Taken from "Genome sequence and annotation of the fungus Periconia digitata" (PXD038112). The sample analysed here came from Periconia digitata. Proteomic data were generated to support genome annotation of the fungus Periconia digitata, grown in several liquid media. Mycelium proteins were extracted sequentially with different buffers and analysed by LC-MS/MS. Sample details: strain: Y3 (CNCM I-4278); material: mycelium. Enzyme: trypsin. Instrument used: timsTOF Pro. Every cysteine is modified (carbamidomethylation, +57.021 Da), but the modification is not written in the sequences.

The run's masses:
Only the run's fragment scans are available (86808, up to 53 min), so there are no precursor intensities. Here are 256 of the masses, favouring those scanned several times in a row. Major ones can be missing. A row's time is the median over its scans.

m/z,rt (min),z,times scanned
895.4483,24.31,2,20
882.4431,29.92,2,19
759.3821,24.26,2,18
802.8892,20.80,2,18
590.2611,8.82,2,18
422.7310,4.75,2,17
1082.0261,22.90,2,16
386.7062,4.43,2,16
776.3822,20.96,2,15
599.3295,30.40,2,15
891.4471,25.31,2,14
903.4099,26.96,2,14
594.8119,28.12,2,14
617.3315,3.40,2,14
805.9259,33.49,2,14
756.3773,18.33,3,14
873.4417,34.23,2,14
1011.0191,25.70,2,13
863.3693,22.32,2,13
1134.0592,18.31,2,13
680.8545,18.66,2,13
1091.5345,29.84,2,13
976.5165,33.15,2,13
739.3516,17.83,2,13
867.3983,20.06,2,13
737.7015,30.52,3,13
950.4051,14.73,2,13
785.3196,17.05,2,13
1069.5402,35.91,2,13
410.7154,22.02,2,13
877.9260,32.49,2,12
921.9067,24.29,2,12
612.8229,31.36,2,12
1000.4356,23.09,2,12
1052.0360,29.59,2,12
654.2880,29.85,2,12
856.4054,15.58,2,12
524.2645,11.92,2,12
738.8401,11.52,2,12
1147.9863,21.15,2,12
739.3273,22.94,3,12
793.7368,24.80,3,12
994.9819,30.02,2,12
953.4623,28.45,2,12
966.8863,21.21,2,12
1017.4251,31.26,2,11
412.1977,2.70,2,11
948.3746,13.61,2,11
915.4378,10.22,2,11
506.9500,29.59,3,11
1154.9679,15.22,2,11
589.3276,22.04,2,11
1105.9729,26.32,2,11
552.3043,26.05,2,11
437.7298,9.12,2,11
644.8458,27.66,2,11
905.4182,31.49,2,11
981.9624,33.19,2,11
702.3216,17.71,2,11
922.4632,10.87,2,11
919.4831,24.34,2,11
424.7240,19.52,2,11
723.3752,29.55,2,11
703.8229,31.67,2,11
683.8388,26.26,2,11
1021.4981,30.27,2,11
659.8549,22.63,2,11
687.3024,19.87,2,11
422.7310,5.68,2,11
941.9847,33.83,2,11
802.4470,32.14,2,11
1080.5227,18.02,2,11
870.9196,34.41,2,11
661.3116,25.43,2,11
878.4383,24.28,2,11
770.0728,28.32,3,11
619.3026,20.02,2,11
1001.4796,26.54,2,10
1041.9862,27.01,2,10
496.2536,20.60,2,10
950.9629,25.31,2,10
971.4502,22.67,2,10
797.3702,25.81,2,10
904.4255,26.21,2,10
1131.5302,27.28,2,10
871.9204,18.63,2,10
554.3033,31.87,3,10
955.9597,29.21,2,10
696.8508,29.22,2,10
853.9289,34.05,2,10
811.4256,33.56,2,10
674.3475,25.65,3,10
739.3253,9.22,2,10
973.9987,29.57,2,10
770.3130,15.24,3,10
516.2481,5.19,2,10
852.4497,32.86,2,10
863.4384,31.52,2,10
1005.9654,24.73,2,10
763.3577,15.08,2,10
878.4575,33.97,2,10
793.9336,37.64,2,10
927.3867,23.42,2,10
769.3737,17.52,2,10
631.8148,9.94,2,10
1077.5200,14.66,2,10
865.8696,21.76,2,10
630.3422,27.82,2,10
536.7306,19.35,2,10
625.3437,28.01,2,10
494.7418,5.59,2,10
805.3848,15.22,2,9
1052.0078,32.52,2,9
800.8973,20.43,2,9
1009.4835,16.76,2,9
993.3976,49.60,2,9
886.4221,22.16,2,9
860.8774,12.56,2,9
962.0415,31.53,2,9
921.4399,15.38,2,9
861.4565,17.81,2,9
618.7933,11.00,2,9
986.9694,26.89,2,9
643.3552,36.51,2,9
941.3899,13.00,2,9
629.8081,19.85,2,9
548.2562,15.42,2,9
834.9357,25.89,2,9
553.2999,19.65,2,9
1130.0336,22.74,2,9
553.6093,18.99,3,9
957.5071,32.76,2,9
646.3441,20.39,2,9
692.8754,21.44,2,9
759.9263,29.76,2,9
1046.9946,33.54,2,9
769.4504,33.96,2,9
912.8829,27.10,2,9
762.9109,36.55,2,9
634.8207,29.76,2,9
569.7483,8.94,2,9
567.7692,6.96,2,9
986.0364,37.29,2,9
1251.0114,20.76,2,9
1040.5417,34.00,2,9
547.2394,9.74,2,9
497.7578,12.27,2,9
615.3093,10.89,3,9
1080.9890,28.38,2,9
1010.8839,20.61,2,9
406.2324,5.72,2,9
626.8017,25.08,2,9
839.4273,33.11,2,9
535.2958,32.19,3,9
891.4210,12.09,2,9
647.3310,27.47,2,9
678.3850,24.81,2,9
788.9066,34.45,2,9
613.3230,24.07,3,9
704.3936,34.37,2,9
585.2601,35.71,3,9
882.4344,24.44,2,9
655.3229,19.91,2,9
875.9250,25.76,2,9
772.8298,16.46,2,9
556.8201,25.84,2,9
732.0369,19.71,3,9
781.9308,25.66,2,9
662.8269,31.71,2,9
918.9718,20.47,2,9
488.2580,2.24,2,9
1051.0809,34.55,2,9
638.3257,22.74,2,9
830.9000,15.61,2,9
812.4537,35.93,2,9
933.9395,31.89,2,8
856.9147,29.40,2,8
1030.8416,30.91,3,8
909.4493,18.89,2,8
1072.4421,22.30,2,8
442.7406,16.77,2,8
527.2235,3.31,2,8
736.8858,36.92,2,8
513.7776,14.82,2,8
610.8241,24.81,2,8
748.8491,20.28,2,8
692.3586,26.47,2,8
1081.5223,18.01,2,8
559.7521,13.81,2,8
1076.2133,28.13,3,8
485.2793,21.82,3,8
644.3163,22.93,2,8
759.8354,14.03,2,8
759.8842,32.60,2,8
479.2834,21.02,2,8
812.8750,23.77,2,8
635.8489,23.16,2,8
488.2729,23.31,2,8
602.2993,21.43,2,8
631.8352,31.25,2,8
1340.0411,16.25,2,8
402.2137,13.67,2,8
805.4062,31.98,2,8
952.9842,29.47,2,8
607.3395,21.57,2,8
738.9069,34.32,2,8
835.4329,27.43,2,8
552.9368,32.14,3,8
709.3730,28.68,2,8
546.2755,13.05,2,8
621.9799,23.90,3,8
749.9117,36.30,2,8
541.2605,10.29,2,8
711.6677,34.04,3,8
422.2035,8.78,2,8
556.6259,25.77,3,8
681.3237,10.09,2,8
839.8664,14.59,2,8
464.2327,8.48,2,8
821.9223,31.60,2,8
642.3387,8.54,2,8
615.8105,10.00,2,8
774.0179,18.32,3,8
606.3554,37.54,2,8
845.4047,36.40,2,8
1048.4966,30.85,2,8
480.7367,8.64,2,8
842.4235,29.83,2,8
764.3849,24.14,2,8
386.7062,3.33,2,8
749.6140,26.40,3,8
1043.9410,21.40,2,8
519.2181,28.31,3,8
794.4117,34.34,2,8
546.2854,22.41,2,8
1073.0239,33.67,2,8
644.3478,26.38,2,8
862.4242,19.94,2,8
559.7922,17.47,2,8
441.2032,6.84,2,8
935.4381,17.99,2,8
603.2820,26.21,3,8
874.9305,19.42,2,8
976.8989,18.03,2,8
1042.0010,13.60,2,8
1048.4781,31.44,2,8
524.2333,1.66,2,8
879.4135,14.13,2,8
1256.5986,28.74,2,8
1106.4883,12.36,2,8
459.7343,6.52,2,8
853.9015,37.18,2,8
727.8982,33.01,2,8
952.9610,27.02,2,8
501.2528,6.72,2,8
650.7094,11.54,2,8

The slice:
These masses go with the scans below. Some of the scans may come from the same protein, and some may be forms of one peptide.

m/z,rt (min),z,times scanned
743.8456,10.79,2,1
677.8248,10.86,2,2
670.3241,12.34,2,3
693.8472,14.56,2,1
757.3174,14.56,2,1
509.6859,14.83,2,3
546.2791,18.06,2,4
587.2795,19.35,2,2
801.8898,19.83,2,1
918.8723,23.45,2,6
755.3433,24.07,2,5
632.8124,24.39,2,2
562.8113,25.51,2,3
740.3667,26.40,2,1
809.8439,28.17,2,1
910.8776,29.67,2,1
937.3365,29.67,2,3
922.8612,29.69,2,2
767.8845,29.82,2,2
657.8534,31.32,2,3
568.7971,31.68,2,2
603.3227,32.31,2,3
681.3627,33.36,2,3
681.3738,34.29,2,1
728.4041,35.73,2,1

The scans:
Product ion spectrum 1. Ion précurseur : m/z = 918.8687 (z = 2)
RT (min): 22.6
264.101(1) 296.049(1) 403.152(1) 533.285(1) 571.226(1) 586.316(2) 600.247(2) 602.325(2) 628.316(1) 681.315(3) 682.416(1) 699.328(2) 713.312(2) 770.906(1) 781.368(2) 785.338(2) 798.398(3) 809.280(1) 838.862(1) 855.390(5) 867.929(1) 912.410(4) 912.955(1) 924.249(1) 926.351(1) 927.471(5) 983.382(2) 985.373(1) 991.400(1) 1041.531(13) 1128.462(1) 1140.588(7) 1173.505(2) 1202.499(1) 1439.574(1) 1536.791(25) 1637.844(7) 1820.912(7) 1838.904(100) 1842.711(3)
Assignment: SDEAPAAAAAGESAM[Oxidation]EEVD [good]
Assigned peaks:
b4	403.152
b6	571.226
b8	713.312
b10	855.390
b11	912.410
b13	1128.462

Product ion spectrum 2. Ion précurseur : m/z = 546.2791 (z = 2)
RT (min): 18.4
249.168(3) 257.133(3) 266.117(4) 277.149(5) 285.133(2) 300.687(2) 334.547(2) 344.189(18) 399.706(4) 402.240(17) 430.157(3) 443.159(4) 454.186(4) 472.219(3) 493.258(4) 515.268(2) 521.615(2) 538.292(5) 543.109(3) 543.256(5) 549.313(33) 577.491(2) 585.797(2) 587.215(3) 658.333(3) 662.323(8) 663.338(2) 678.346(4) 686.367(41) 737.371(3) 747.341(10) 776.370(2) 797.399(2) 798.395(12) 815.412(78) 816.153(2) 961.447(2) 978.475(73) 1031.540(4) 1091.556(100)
Assignment: IYEHFGLGR [firm]
Assigned peaks:
internal-HF	285.133
y4	402.240
b4	543.256
y5	549.313
y6	686.367
b6	747.341
y7-H2O	797.399
y7-NH3	798.395
y7	815.412
y8-NH3	961.447
y8	978.475
prec	1091.556

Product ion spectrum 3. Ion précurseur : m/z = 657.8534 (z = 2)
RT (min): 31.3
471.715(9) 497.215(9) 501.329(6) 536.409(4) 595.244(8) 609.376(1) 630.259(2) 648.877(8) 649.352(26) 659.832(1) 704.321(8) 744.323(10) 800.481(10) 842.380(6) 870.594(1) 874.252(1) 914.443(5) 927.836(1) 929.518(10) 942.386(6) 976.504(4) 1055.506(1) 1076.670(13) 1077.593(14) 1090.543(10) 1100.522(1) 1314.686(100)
Assignment: THFEDLAQILK [firm]
Assigned peaks:
b8²⁺	471.715
b4-H2O	497.215
y7	800.481
y8	929.518
b9	1055.506
prec	1314.686

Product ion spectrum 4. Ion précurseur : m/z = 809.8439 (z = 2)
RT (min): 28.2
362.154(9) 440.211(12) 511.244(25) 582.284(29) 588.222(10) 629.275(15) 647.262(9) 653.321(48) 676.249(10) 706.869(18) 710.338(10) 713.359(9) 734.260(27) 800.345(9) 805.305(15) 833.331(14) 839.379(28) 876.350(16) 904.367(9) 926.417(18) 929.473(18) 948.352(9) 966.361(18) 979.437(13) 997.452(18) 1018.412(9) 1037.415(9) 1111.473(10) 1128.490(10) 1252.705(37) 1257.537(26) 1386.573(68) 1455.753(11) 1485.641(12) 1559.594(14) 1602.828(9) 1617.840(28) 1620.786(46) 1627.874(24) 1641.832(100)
Assignment: EAPAAAAAGESAMEEVD [firm]
Assigned peaks:
y3	362.154
b5	440.211
b6	511.244
b7	582.284
b8	653.321
b9	710.338
b10	839.379
b11	926.417
y9-H2O	948.352
y9	966.361
b12-H2O	979.437
b12	997.452
y10	1037.415
b13	1128.490
b14	1257.537
b15	1386.573
b16	1485.641

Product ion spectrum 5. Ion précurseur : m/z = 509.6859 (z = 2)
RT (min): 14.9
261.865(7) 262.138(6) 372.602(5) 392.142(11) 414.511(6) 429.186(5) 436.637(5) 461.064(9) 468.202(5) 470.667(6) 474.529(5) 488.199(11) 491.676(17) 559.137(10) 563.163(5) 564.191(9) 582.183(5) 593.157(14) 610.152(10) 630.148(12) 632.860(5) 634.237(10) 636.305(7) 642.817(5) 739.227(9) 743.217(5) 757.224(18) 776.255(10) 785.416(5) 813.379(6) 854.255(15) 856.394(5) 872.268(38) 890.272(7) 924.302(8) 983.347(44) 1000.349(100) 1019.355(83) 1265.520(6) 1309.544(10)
Assignment: unknown

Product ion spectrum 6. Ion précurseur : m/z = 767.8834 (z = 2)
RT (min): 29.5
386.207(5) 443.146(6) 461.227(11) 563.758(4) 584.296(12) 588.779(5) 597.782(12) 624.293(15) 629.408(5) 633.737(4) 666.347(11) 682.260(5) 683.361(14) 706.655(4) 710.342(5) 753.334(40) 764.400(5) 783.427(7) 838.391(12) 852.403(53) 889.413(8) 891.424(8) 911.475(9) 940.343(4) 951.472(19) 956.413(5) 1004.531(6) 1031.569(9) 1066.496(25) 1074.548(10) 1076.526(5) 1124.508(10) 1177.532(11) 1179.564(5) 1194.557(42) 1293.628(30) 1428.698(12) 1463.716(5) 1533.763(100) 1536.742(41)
Assignment: AGLVQDVVEYGQEK [firm]
Assigned peaks:
y3-H2O	386.207
y4	461.227
b6	584.296
y10-H2O²⁺	588.779
y10²⁺	597.782
y5	624.293
b7-NH3	666.347
b7	683.361
y6	753.334
y7	852.403
b9	911.475
y8	951.472
y9	1066.496
b10	1074.548
y10-NH3	1177.532
y10	1194.557
y11	1293.628
y13	1463.716

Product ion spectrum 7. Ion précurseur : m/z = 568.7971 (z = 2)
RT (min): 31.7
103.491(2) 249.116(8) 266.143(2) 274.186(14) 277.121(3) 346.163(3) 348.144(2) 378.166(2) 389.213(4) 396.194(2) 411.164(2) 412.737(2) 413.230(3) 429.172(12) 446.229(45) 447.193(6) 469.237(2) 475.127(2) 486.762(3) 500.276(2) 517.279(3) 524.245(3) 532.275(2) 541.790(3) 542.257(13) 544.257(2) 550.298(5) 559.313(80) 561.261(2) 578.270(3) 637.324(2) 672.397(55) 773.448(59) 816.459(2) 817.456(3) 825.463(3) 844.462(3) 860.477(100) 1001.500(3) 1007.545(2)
Assignment: EFSTLLGDVR [firm]
Assigned peaks:
y2	274.186
b2	277.121
y3	389.213
y4	446.229
b4-H2O	447.193
y5	559.313
b5	578.270
y6	672.397
y7	773.448
y8	860.477
y9	1007.545

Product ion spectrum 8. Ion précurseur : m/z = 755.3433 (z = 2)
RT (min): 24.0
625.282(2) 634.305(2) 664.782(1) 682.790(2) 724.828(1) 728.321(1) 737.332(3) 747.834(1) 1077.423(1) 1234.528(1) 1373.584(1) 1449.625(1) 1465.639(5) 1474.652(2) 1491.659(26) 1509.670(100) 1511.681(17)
Assignment: unidentified

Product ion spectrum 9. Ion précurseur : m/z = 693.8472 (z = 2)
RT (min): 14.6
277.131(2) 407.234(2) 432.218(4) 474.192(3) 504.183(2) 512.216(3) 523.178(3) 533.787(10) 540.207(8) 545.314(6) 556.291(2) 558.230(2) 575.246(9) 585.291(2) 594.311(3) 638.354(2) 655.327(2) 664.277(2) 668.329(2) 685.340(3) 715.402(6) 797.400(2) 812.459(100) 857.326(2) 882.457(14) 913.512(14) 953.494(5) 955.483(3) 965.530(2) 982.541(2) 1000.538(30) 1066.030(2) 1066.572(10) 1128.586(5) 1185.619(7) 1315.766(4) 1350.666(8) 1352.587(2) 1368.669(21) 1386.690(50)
Assignment: SNGQSTPGLIQER [firm]
Assigned peaks:
y3	432.218
b5	474.192
y10-NH3²⁺	556.291
b6	575.246
prec-NH3²⁺	685.340
y6	715.402
y7	812.459
y8	913.512
b10	955.483
y9-H2O	982.541
y9	1000.538
y10	1128.586
y11	1185.619
prec	1386.690

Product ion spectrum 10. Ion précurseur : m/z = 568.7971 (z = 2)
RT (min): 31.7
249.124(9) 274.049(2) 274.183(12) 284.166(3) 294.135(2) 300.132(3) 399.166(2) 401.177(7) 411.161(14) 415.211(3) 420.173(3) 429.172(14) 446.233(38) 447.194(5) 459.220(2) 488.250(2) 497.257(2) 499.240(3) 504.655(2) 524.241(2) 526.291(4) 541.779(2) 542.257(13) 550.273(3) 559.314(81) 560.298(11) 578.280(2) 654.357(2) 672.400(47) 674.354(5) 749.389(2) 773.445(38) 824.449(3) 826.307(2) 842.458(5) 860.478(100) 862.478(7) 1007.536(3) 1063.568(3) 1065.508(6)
The same precursor as scan 7 and at about the same time. The peaks in common include that scan's b5, y2, y4, y5, y6, y7, y8 and y9.
Assignment: EFSTLLGDVR [firm]
Assigned peaks:
a2	249.124
y2	274.183
y4	446.233
y5	559.314
b5	578.280
y6	672.400
y7	773.445
y8-H2O	842.458
y8	860.478
y9	1007.536

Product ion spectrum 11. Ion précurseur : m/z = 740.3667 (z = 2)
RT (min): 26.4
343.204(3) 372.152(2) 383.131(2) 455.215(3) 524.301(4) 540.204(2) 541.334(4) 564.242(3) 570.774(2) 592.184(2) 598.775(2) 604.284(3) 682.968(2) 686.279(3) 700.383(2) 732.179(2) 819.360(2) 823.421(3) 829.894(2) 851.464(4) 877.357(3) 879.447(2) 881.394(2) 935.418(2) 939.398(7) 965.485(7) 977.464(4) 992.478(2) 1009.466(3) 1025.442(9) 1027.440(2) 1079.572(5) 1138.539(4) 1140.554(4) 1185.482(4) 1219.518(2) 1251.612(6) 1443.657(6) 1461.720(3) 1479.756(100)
Assignment: EVLLSGTYEDPTR [good]
Assigned peaks:
b5-H2O	524.301
b7	700.383
y7	881.394
b9	992.478
y9	1025.442
y10	1138.539
y11	1251.612

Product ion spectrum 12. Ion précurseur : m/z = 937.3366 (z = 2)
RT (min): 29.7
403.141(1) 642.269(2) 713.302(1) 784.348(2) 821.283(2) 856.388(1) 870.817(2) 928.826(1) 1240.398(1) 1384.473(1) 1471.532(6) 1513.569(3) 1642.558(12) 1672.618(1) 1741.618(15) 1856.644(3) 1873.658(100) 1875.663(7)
Assignment: SDEAPAAAAAGESAMEEVD with an iron(III) ion in place of three protons (+52.911 Da); the site is not settled [tentative]
Assigned peaks:
b4	403.141
b7	642.269
b8	713.302
b9	784.348
prec-NH3²⁺	928.826
y15	1471.532
prec	1873.658

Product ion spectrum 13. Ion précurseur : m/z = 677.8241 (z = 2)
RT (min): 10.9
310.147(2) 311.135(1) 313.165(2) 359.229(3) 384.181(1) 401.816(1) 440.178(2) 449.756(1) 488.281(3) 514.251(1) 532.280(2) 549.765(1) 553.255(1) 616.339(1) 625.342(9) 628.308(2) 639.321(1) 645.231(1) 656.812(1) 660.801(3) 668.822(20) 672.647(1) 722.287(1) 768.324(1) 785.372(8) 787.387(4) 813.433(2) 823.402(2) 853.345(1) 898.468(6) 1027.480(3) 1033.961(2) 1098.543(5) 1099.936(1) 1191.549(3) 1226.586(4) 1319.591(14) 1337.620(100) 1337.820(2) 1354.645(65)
Assignment: QQAELCHEALR [firm]
Assigned peaks:
b3-H2O	310.147
b3-NH3	311.135
y6-H2O²⁺	384.181
b4-NH3	440.178
y4	488.281
y8²⁺	514.251
y9²⁺	549.765
b5-NH3	553.255
y5	625.342
prec-H2O²⁺	668.822
y6	785.372
y7	898.468
y8	1027.480
y9	1098.543
y10	1226.586
prec	1354.645

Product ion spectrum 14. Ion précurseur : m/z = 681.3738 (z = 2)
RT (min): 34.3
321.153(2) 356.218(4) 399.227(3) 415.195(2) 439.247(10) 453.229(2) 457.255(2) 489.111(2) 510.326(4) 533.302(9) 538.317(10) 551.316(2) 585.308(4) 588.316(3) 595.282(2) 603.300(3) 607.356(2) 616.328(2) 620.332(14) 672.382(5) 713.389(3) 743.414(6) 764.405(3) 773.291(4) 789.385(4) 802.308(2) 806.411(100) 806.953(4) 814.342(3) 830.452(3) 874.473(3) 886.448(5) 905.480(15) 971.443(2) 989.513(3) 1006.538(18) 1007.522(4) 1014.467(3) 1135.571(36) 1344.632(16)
Assignment: LLETVWSGLSTR [firm]
Assigned peaks:
b3	356.218
y5	533.302
b5-H2O	538.317
y6	620.332
y7-NH3	789.385
y7	806.411
y8	905.480
y9	1006.538
y10	1135.571

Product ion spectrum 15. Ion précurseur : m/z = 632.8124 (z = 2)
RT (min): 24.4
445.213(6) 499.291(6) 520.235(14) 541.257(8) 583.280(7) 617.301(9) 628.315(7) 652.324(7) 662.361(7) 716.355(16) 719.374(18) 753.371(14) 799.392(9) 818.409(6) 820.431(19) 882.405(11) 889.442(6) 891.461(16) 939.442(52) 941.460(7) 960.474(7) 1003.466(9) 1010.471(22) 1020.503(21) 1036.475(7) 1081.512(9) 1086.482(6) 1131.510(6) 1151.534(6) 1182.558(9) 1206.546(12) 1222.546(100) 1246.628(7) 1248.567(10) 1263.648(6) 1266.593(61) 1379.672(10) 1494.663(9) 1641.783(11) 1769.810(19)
Assignment: LMEATGYLPNR [firm]
Assigned peaks:
b4	445.213
y4	499.291
y5	662.361
y6	719.374
y7	820.431
y8	891.461
y9-NH3	1003.466
y9	1020.503
y10	1151.534
Apparently also in the isolation window: KEFDPVTAAGETFDKDK, charge 3, m/z 633.31; its peaks: b4 520.235, y5 652.324, b6 716.355, y6 753.371, y9 1010.471, y10 1081.512, y11 1182.558, y16 1769.810

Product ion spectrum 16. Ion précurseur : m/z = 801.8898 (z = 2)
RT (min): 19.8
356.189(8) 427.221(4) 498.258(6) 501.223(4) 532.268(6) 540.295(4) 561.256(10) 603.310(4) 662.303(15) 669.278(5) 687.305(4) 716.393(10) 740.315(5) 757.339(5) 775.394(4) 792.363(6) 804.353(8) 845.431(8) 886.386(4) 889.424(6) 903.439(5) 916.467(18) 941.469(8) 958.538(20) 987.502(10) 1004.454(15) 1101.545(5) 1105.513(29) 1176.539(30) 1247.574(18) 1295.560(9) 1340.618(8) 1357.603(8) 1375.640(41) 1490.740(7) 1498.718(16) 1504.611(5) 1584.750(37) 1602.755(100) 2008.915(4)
Assignment: NLQAATDNLTGAEER [firm]
Assigned peaks:
b3	356.189
b4	427.221
b5	498.258
y5	561.256
y6	662.303
y7	775.394
y8	889.424
b9	941.469
y9	1004.454
y10	1105.513
y11	1176.539
y12	1247.574
y13-H2O	1357.603
y13	1375.640
prec	1602.755

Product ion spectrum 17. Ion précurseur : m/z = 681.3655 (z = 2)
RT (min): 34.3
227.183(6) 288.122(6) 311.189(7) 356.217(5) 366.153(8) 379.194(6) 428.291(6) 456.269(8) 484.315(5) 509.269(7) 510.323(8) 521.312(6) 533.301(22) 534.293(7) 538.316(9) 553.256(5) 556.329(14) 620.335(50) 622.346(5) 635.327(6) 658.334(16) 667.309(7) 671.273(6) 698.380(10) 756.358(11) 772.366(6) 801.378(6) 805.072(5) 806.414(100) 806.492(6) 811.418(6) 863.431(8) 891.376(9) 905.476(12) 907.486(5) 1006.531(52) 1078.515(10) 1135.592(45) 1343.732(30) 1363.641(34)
The same precursor as scan 14 and at about the same time. Recurring here: that scan's b3, y5, y6, y7, y8 and y9.
Assignment: LLETVWSGLSTR [firm]
Assigned peaks:
b3	356.217
y5	533.301
b5-H2O	538.316
b5	556.329
y6	620.335
y7	806.414
y8	905.476
y9	1006.531

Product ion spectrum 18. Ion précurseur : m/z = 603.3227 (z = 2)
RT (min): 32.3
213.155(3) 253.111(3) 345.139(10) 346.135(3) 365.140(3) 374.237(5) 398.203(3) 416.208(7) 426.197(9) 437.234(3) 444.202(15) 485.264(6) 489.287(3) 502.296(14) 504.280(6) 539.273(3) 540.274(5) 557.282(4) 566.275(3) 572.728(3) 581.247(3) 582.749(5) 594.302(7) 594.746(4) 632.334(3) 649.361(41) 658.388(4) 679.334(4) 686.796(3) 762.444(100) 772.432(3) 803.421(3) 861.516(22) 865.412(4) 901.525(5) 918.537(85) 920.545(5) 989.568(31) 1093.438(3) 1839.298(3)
Assignment: DTAGVLFQLNK [firm]
Assigned peaks:
b4	345.139
y3	374.237
a5	416.208
b5-H2O	426.197
b5	444.202
y4-NH3	485.264
y4	502.296
b6-H2O	539.273
b6	557.282
y5-NH3	632.334
y5	649.361
y6	762.444
y7	861.516
y8-NH3	901.525
y8	918.537
y9	989.568

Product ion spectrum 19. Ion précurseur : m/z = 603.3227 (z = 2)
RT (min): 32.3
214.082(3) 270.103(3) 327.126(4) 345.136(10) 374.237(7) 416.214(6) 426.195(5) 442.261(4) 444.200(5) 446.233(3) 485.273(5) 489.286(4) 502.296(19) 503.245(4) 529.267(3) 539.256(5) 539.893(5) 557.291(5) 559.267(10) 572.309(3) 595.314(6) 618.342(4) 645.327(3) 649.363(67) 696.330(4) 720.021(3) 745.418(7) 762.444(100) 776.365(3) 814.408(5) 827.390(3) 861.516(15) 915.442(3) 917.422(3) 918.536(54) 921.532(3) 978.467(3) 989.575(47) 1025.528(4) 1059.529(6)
The same precursor as scan 18 and at about the same time. The peaks in common include that scan's b6, y3, y4, y5, y6, y7, y8 and y9.
Assignment: DTAGVLFQLNK [firm]
Assigned peaks:
b3-H2O	270.103
b4-H2O	327.126
b4	345.136
y3	374.237
a5	416.214
b5-H2O	426.195
b5	444.200
y4-NH3	485.273
y4	502.296
b6	557.291
y5	649.363
y6-NH3	745.418
y6	762.444
b8-H2O	814.408
y7	861.516
y8	918.536
y9	989.575
b10	1059.529

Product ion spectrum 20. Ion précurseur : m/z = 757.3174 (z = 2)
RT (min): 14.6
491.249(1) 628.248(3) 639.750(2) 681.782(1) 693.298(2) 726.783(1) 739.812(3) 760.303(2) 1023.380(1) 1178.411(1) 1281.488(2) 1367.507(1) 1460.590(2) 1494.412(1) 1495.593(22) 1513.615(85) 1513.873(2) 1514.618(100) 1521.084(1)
Assignment: unassigned

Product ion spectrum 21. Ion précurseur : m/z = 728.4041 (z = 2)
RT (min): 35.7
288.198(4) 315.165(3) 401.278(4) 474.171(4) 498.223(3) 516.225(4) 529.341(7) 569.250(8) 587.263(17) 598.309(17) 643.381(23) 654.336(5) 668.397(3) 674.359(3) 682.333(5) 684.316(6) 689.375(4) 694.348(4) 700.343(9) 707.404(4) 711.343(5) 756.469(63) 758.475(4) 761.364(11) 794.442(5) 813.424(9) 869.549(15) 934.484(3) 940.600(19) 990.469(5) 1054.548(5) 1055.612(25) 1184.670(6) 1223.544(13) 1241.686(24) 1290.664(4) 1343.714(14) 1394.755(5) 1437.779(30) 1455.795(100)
Assignment: LTGEDALINQIIR [firm]
Assigned peaks:
y2	288.198
y3	401.278
b5-H2O	498.223
b5	516.225
y4	529.341
b6-H2O	569.250
b6	587.263
y5	643.381
b7-H2O	682.333
b7	700.343
y6	756.469
b8	813.424
y7	869.549
y8	940.600
y9	1055.612
y10	1184.670
y11	1241.686
prec	1455.795

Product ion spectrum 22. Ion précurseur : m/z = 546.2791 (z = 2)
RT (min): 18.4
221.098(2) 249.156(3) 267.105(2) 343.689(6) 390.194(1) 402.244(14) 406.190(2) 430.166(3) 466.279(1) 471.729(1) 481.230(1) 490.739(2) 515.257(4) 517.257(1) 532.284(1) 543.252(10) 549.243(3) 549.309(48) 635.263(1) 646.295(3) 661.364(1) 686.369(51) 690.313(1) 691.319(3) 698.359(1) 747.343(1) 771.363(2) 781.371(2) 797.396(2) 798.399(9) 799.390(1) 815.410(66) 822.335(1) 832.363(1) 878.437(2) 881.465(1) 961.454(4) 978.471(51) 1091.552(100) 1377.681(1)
Same precursor as scan 2 and at about the same time. Shared peaks include scan 2's b4, b6, y4, y5, y6, y7 and y8.
Assignment: IYEHFGLGR [firm]
Assigned peaks:
a2	249.156
internal-EH	267.105
y6²⁺	343.689
y4	402.244
b3	406.190
internal-YEH	430.166
y8-NH3²⁺	481.230
a4	515.257
y5-NH3	532.284
b4	543.252
y5	549.309
y6	686.369
b5	690.313
b6	747.343
y7-H2O	797.396
y7	815.410
y8-NH3	961.454
y8	978.471
prec	1091.552

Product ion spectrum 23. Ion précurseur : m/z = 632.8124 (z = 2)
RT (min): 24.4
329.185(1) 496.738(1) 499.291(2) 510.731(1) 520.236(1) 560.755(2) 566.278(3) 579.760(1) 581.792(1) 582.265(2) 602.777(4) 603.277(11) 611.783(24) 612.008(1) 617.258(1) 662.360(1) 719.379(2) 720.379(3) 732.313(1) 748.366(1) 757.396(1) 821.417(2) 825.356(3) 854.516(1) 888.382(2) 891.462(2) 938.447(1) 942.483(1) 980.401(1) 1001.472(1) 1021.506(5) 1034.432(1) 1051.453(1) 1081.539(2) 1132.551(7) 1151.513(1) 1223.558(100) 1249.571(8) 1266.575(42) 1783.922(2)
Same precursor as scan 15 and at about the same time. Shared peaks include scan 15's y4, y5, y6 and y8.
Assignment: LMEATGYLPNR [good]
Assigned peaks:
y4	499.291
b6	603.277
y5	662.360
y6	719.379
y8	891.462

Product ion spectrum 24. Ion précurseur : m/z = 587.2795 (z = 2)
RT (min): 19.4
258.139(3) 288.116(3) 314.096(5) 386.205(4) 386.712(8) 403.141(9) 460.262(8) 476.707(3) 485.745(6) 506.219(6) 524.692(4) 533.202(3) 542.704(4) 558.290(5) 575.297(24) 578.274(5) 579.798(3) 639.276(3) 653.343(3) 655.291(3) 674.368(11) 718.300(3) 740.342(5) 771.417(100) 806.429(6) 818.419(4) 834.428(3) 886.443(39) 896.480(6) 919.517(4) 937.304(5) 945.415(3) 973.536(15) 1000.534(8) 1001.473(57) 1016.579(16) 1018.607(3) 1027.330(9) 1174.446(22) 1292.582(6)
Assignment: ATDDPVDLAEK [firm]
Assigned peaks:
y2-H2O	258.139
b3	288.116
b4	403.141
y5	575.297
prec-H2O²⁺	578.274
y6	674.368
y7	771.417
y8	886.443
y9	1001.473

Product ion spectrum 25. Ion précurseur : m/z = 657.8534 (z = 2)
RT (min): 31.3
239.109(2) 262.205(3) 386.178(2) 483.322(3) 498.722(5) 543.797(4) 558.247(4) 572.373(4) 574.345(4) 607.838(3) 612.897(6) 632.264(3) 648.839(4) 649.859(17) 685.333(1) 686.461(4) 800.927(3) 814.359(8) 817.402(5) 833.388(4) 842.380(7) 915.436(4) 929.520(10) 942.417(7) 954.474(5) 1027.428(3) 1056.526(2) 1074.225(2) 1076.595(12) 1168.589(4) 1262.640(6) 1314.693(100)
Assignment: THFEDLAQILK [firm]
Assigned peaks:
b2	239.109
b3	386.178
y4-H2O	483.322
y5	572.373
prec-H2O²⁺	648.839
b7	814.359
y8	929.520
b8	942.417
y9	1076.595
b10	1168.589
prec	1314.693

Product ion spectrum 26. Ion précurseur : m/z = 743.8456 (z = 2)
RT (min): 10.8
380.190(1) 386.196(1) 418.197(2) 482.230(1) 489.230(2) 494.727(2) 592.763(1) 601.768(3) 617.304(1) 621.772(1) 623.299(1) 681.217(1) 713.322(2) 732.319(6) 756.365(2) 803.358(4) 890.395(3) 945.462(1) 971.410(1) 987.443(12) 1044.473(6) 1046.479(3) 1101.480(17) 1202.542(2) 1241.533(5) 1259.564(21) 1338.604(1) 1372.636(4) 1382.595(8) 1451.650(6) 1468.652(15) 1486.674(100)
Assignment: NLGTGGPSADQAQDR [firm]
Assigned peaks:
b4	386.196
y3	418.197
b6-H2O	482.230
y4	489.230
y12-H2O²⁺	592.763
y12²⁺	601.768
y5	617.304
y13-NH3²⁺	621.772
y6	732.319
y7	803.358
y8	890.395
y9	987.443
y10	1044.473
y11	1101.480
y12	1202.542
y13-H2O	1241.533
y13	1259.564
y14	1372.636
prec	1486.674

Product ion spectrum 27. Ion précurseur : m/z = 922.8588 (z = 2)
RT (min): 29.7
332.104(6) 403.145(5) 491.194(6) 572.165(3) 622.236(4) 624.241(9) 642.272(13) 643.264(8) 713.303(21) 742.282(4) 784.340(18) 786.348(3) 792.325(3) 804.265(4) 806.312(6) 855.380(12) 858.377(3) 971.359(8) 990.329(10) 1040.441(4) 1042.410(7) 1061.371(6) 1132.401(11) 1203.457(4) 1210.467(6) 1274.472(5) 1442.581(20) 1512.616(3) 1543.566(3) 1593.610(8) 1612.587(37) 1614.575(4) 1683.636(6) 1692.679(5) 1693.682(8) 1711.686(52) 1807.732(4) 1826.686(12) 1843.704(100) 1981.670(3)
Relative to scan 1, the neutral mass is about 7.98 Da heavier. Shared peaks include scan 1's b4, b8 and b10.
Assignment: SDEAPAAAAAGESAMEEVD + an aluminium ion in place of three protons (+23.958 Da) (site open) [good]
Assigned peaks:
b3	332.104
b4	403.145
y4	491.194
y5	622.236
b7	642.272
b8	713.303
b9	784.340
b10	855.380
y9	990.329
y10	1061.371
y11	1132.401
y12	1203.457
y13	1274.472
y15	1442.581
b17	1612.587
b18-H2O	1693.682
b18	1711.686

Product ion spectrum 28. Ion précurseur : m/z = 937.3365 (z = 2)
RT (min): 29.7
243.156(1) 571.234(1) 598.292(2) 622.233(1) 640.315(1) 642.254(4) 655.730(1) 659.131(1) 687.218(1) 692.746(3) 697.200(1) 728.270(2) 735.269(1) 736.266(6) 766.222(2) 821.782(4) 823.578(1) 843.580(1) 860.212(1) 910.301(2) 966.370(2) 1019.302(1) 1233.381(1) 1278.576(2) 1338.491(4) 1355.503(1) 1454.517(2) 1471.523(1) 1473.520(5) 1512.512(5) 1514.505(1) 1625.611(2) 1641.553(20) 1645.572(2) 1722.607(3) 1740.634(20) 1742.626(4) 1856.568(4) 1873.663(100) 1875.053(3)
Assignment: SDEAPAAAAAGESAMEEVD and an iron(III) ion in place of three protons (+52.911 Da), position not fixed by the fragments [tentative]
Assigned peaks:
b6	571.234
y5	622.233
y9	1019.302
y15	1471.523
b16	1512.512
b17	1641.553
b18-H2O	1722.607
b18	1740.634
prec	1873.663

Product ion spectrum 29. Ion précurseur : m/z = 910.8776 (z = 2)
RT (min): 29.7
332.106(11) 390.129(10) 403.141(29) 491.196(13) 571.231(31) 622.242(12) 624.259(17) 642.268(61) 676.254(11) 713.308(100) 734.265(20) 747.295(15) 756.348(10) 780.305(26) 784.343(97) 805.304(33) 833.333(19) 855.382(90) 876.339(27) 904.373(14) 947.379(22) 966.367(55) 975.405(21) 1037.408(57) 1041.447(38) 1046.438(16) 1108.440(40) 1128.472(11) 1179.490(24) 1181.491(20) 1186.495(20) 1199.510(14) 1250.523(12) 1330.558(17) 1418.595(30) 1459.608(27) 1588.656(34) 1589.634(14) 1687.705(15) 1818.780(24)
Compared with scan 1, the neutral mass is about 15.98 Da lighter. Recurring here: scan 1's b4, b6, b8, b10 and b13.
Assignment: SDEAPAAAAAGESAMEEVD [firm]
Assigned peaks:
b3	332.106
internal-MEE	390.129
b4	403.141
y4	491.196
b6	571.231
y5	622.242
b7-H2O	624.259
b7	642.268
b8	713.308
a9	756.348
y7	780.305
b9	784.343
b10	855.382
y9	966.367
y10	1037.408
b12	1041.447
y11	1108.440
b13	1128.472
y12	1179.490
b14-H2O	1181.491
b14	1199.510
y13	1250.523
b15	1330.558
y15	1418.595
b16	1459.608
b17	1588.656
b18	1687.705

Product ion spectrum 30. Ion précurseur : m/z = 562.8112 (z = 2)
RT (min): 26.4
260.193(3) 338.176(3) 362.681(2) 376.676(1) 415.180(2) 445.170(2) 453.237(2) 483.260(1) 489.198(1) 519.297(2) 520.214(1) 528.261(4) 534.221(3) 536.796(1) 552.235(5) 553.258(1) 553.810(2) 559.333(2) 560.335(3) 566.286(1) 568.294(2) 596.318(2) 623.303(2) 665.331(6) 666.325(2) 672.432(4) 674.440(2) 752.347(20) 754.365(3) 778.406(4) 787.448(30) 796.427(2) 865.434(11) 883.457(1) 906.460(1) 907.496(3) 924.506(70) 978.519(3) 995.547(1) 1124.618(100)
Assignment: SIHDLGEILK [firm]
Assigned peaks:
y2	260.193
b3	338.176
b7²⁺	376.676
internal-DLGE	415.180
y9²⁺	519.297
prec-H2O²⁺	553.810
y5	559.333
b5	566.286
b6	623.303
y6	672.432
b7	752.347
y7	787.448
b8	865.434
y8-NH3	907.496
y8	924.506
b9	978.519
prec	1124.618

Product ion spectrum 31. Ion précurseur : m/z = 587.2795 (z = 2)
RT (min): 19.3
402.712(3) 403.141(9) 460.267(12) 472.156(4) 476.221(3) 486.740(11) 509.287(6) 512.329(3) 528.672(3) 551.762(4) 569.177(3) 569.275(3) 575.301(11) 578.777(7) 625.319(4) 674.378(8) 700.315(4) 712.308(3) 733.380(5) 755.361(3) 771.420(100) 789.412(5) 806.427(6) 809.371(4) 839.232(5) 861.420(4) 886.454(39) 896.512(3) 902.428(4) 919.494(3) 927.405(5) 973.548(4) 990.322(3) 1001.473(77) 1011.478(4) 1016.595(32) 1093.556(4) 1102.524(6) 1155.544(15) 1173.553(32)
The same precursor as scan 24 and at about the same time. Recurring here: that scan's b4, y5, y6, y7, y8 and y9.
Assignment: ATDDPVDLAEK [firm]
Assigned peaks:
b4	403.141
y10²⁺	551.762
y5	575.301
prec-NH3²⁺	578.777
internal-PVDLAE	625.319
y6	674.378
y7	771.420
b8-H2O	809.371
y8	886.454
y9	1001.473
y10	1102.524
prec	1173.553

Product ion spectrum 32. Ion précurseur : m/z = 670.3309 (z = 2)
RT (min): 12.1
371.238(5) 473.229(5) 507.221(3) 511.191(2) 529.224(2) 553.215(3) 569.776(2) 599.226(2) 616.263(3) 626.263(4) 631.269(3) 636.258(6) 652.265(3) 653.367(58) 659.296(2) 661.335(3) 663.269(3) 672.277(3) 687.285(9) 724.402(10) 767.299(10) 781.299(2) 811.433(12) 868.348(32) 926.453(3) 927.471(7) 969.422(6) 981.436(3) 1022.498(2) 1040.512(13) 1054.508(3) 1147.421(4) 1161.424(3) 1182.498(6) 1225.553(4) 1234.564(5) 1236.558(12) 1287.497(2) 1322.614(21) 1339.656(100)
Assignment: LGENDSAPGQPVR [firm]
Assigned peaks:
y3	371.238
b5	529.224
b6-NH3	599.226
b6	616.263
y6	653.367
a7	659.296
prec-H2O²⁺	661.335
b7	687.285
y7	724.402
y8	811.433
y9	926.453
b10	969.422
y10-H2O	1022.498
y10	1040.512
prec	1339.656

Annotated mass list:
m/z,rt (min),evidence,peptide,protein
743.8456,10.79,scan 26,NLGTGGPSADQAQDR,Nuclear pore protein (A0A9W4XTZ0)
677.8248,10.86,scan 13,QQAELCHEALR,Nuclear pore protein (A0A9W4XTZ0)
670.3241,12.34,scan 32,LGENDSAPGQPVR,Protein kinase domain-containing protein (A0A9W4U0X3)
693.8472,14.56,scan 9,SNGQSTPGLIQER,Nuclear pore protein (A0A9W4XTZ0)
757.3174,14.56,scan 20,unlabelled,-
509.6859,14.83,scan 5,unlabelled,-
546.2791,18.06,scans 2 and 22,IYEHFGLGR,Nuclear pore protein (A0A9W4XTZ0)
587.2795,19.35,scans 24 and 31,ATDDPVDLAEK,Nuclear pore protein (A0A9W4XTZ0)
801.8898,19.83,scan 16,NLQAATDNLTGAEER,Protein kinase domain-containing protein (A0A9W4U0X3)
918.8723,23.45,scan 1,SDEAPAAAAAGESAM[Oxidation]EEVD,Histidine kinase/HSP90-like ATPase domain-containing protein (A0A9W4XS87)
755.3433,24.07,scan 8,unlabelled,-
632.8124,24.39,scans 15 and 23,LMEATGYLPNR,Protein kinase domain-containing protein (A0A9W4U0X3)
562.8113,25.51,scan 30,SIHDLGEILK,Protein kinase domain-containing protein (A0A9W4U0X3)
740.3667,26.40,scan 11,EVLLSGTYEDPTR,Nuclear pore protein (A0A9W4XTZ0)
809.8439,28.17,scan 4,EAPAAAAAGESAMEEVD,Histidine kinase/HSP90-like ATPase domain-containing protein (A0A9W4XS87)
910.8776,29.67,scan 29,SDEAPAAAAAGESAMEEVD,Histidine kinase/HSP90-like ATPase domain-containing protein (A0A9W4XS87)
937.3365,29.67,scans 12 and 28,"SDEAPAAAAAGESAMEEVD plus an iron(III) ion in place of three protons (+52.911 Da), site not determined (only a guess)","Histidine kinase/HSP90-like ATPase domain-containing protein (A0A9W4XS87), if the peptide is right"
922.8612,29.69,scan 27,SDEAPAAAAAGESAMEEVD with an aluminium ion in place of three protons (+23.958 Da); the site is not settled,Histidine kinase/HSP90-like ATPase domain-containing protein (A0A9W4XS87)
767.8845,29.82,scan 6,AGLVQDVVEYGQEK,Nuclear pore protein (A0A9W4XTZ0)
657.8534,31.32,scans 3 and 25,THFEDLAQILK,Protein kinase domain-containing protein (A0A9W4U0X3)
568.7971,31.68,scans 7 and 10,EFSTLLGDVR,Nuclear pore protein (A0A9W4XTZ0)
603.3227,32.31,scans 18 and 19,DTAGVLFQLNK,Nuclear pore protein (A0A9W4XTZ0)
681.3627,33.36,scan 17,LLETVWSGLSTR,Protein kinase domain-containing protein (A0A9W4U0X3)
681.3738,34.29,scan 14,LLETVWSGLSTR,Protein kinase domain-containing protein (A0A9W4U0X3)
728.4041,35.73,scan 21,LTGEDALINQIIR,Nuclear pore protein (A0A9W4XTZ0)

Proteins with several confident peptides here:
- Scans 1, 4, 27 and 29: 2 peptides of Histidine kinase/HSP90-like ATPase domain-containing protein (PDIGIT_LOCUS8746, A0A9W4XS87). These scans cover residues 684-702 of its 702 residues. Scans 12 and 28 may belong here too.
- Scans 2, 6, 7, 9, 10, 11, 13, 18, 19, 21, 22, 24, 26 and 31: 10 peptides of Nuclear pore protein (PDIGIT_LOCUS13760, A0A9W4XTZ0). These scans cover residues 248-262, 351-359, 629-642, 876-886, 894-916, 922-934, 1011-1021, 1042-1052 and 1120-1132 of its 1175 residues.
- Scans 3, 14, 15, 16, 17, 23, 25, 30 and 32: 6 peptides of Protein kinase domain-containing protein (PDIGIT_LOCUS210, A0A9W4U0X3). These scans cover residues 59-70, 73-83, 85-99, 158-170, 236-245 and 450-460 of its 515 residues.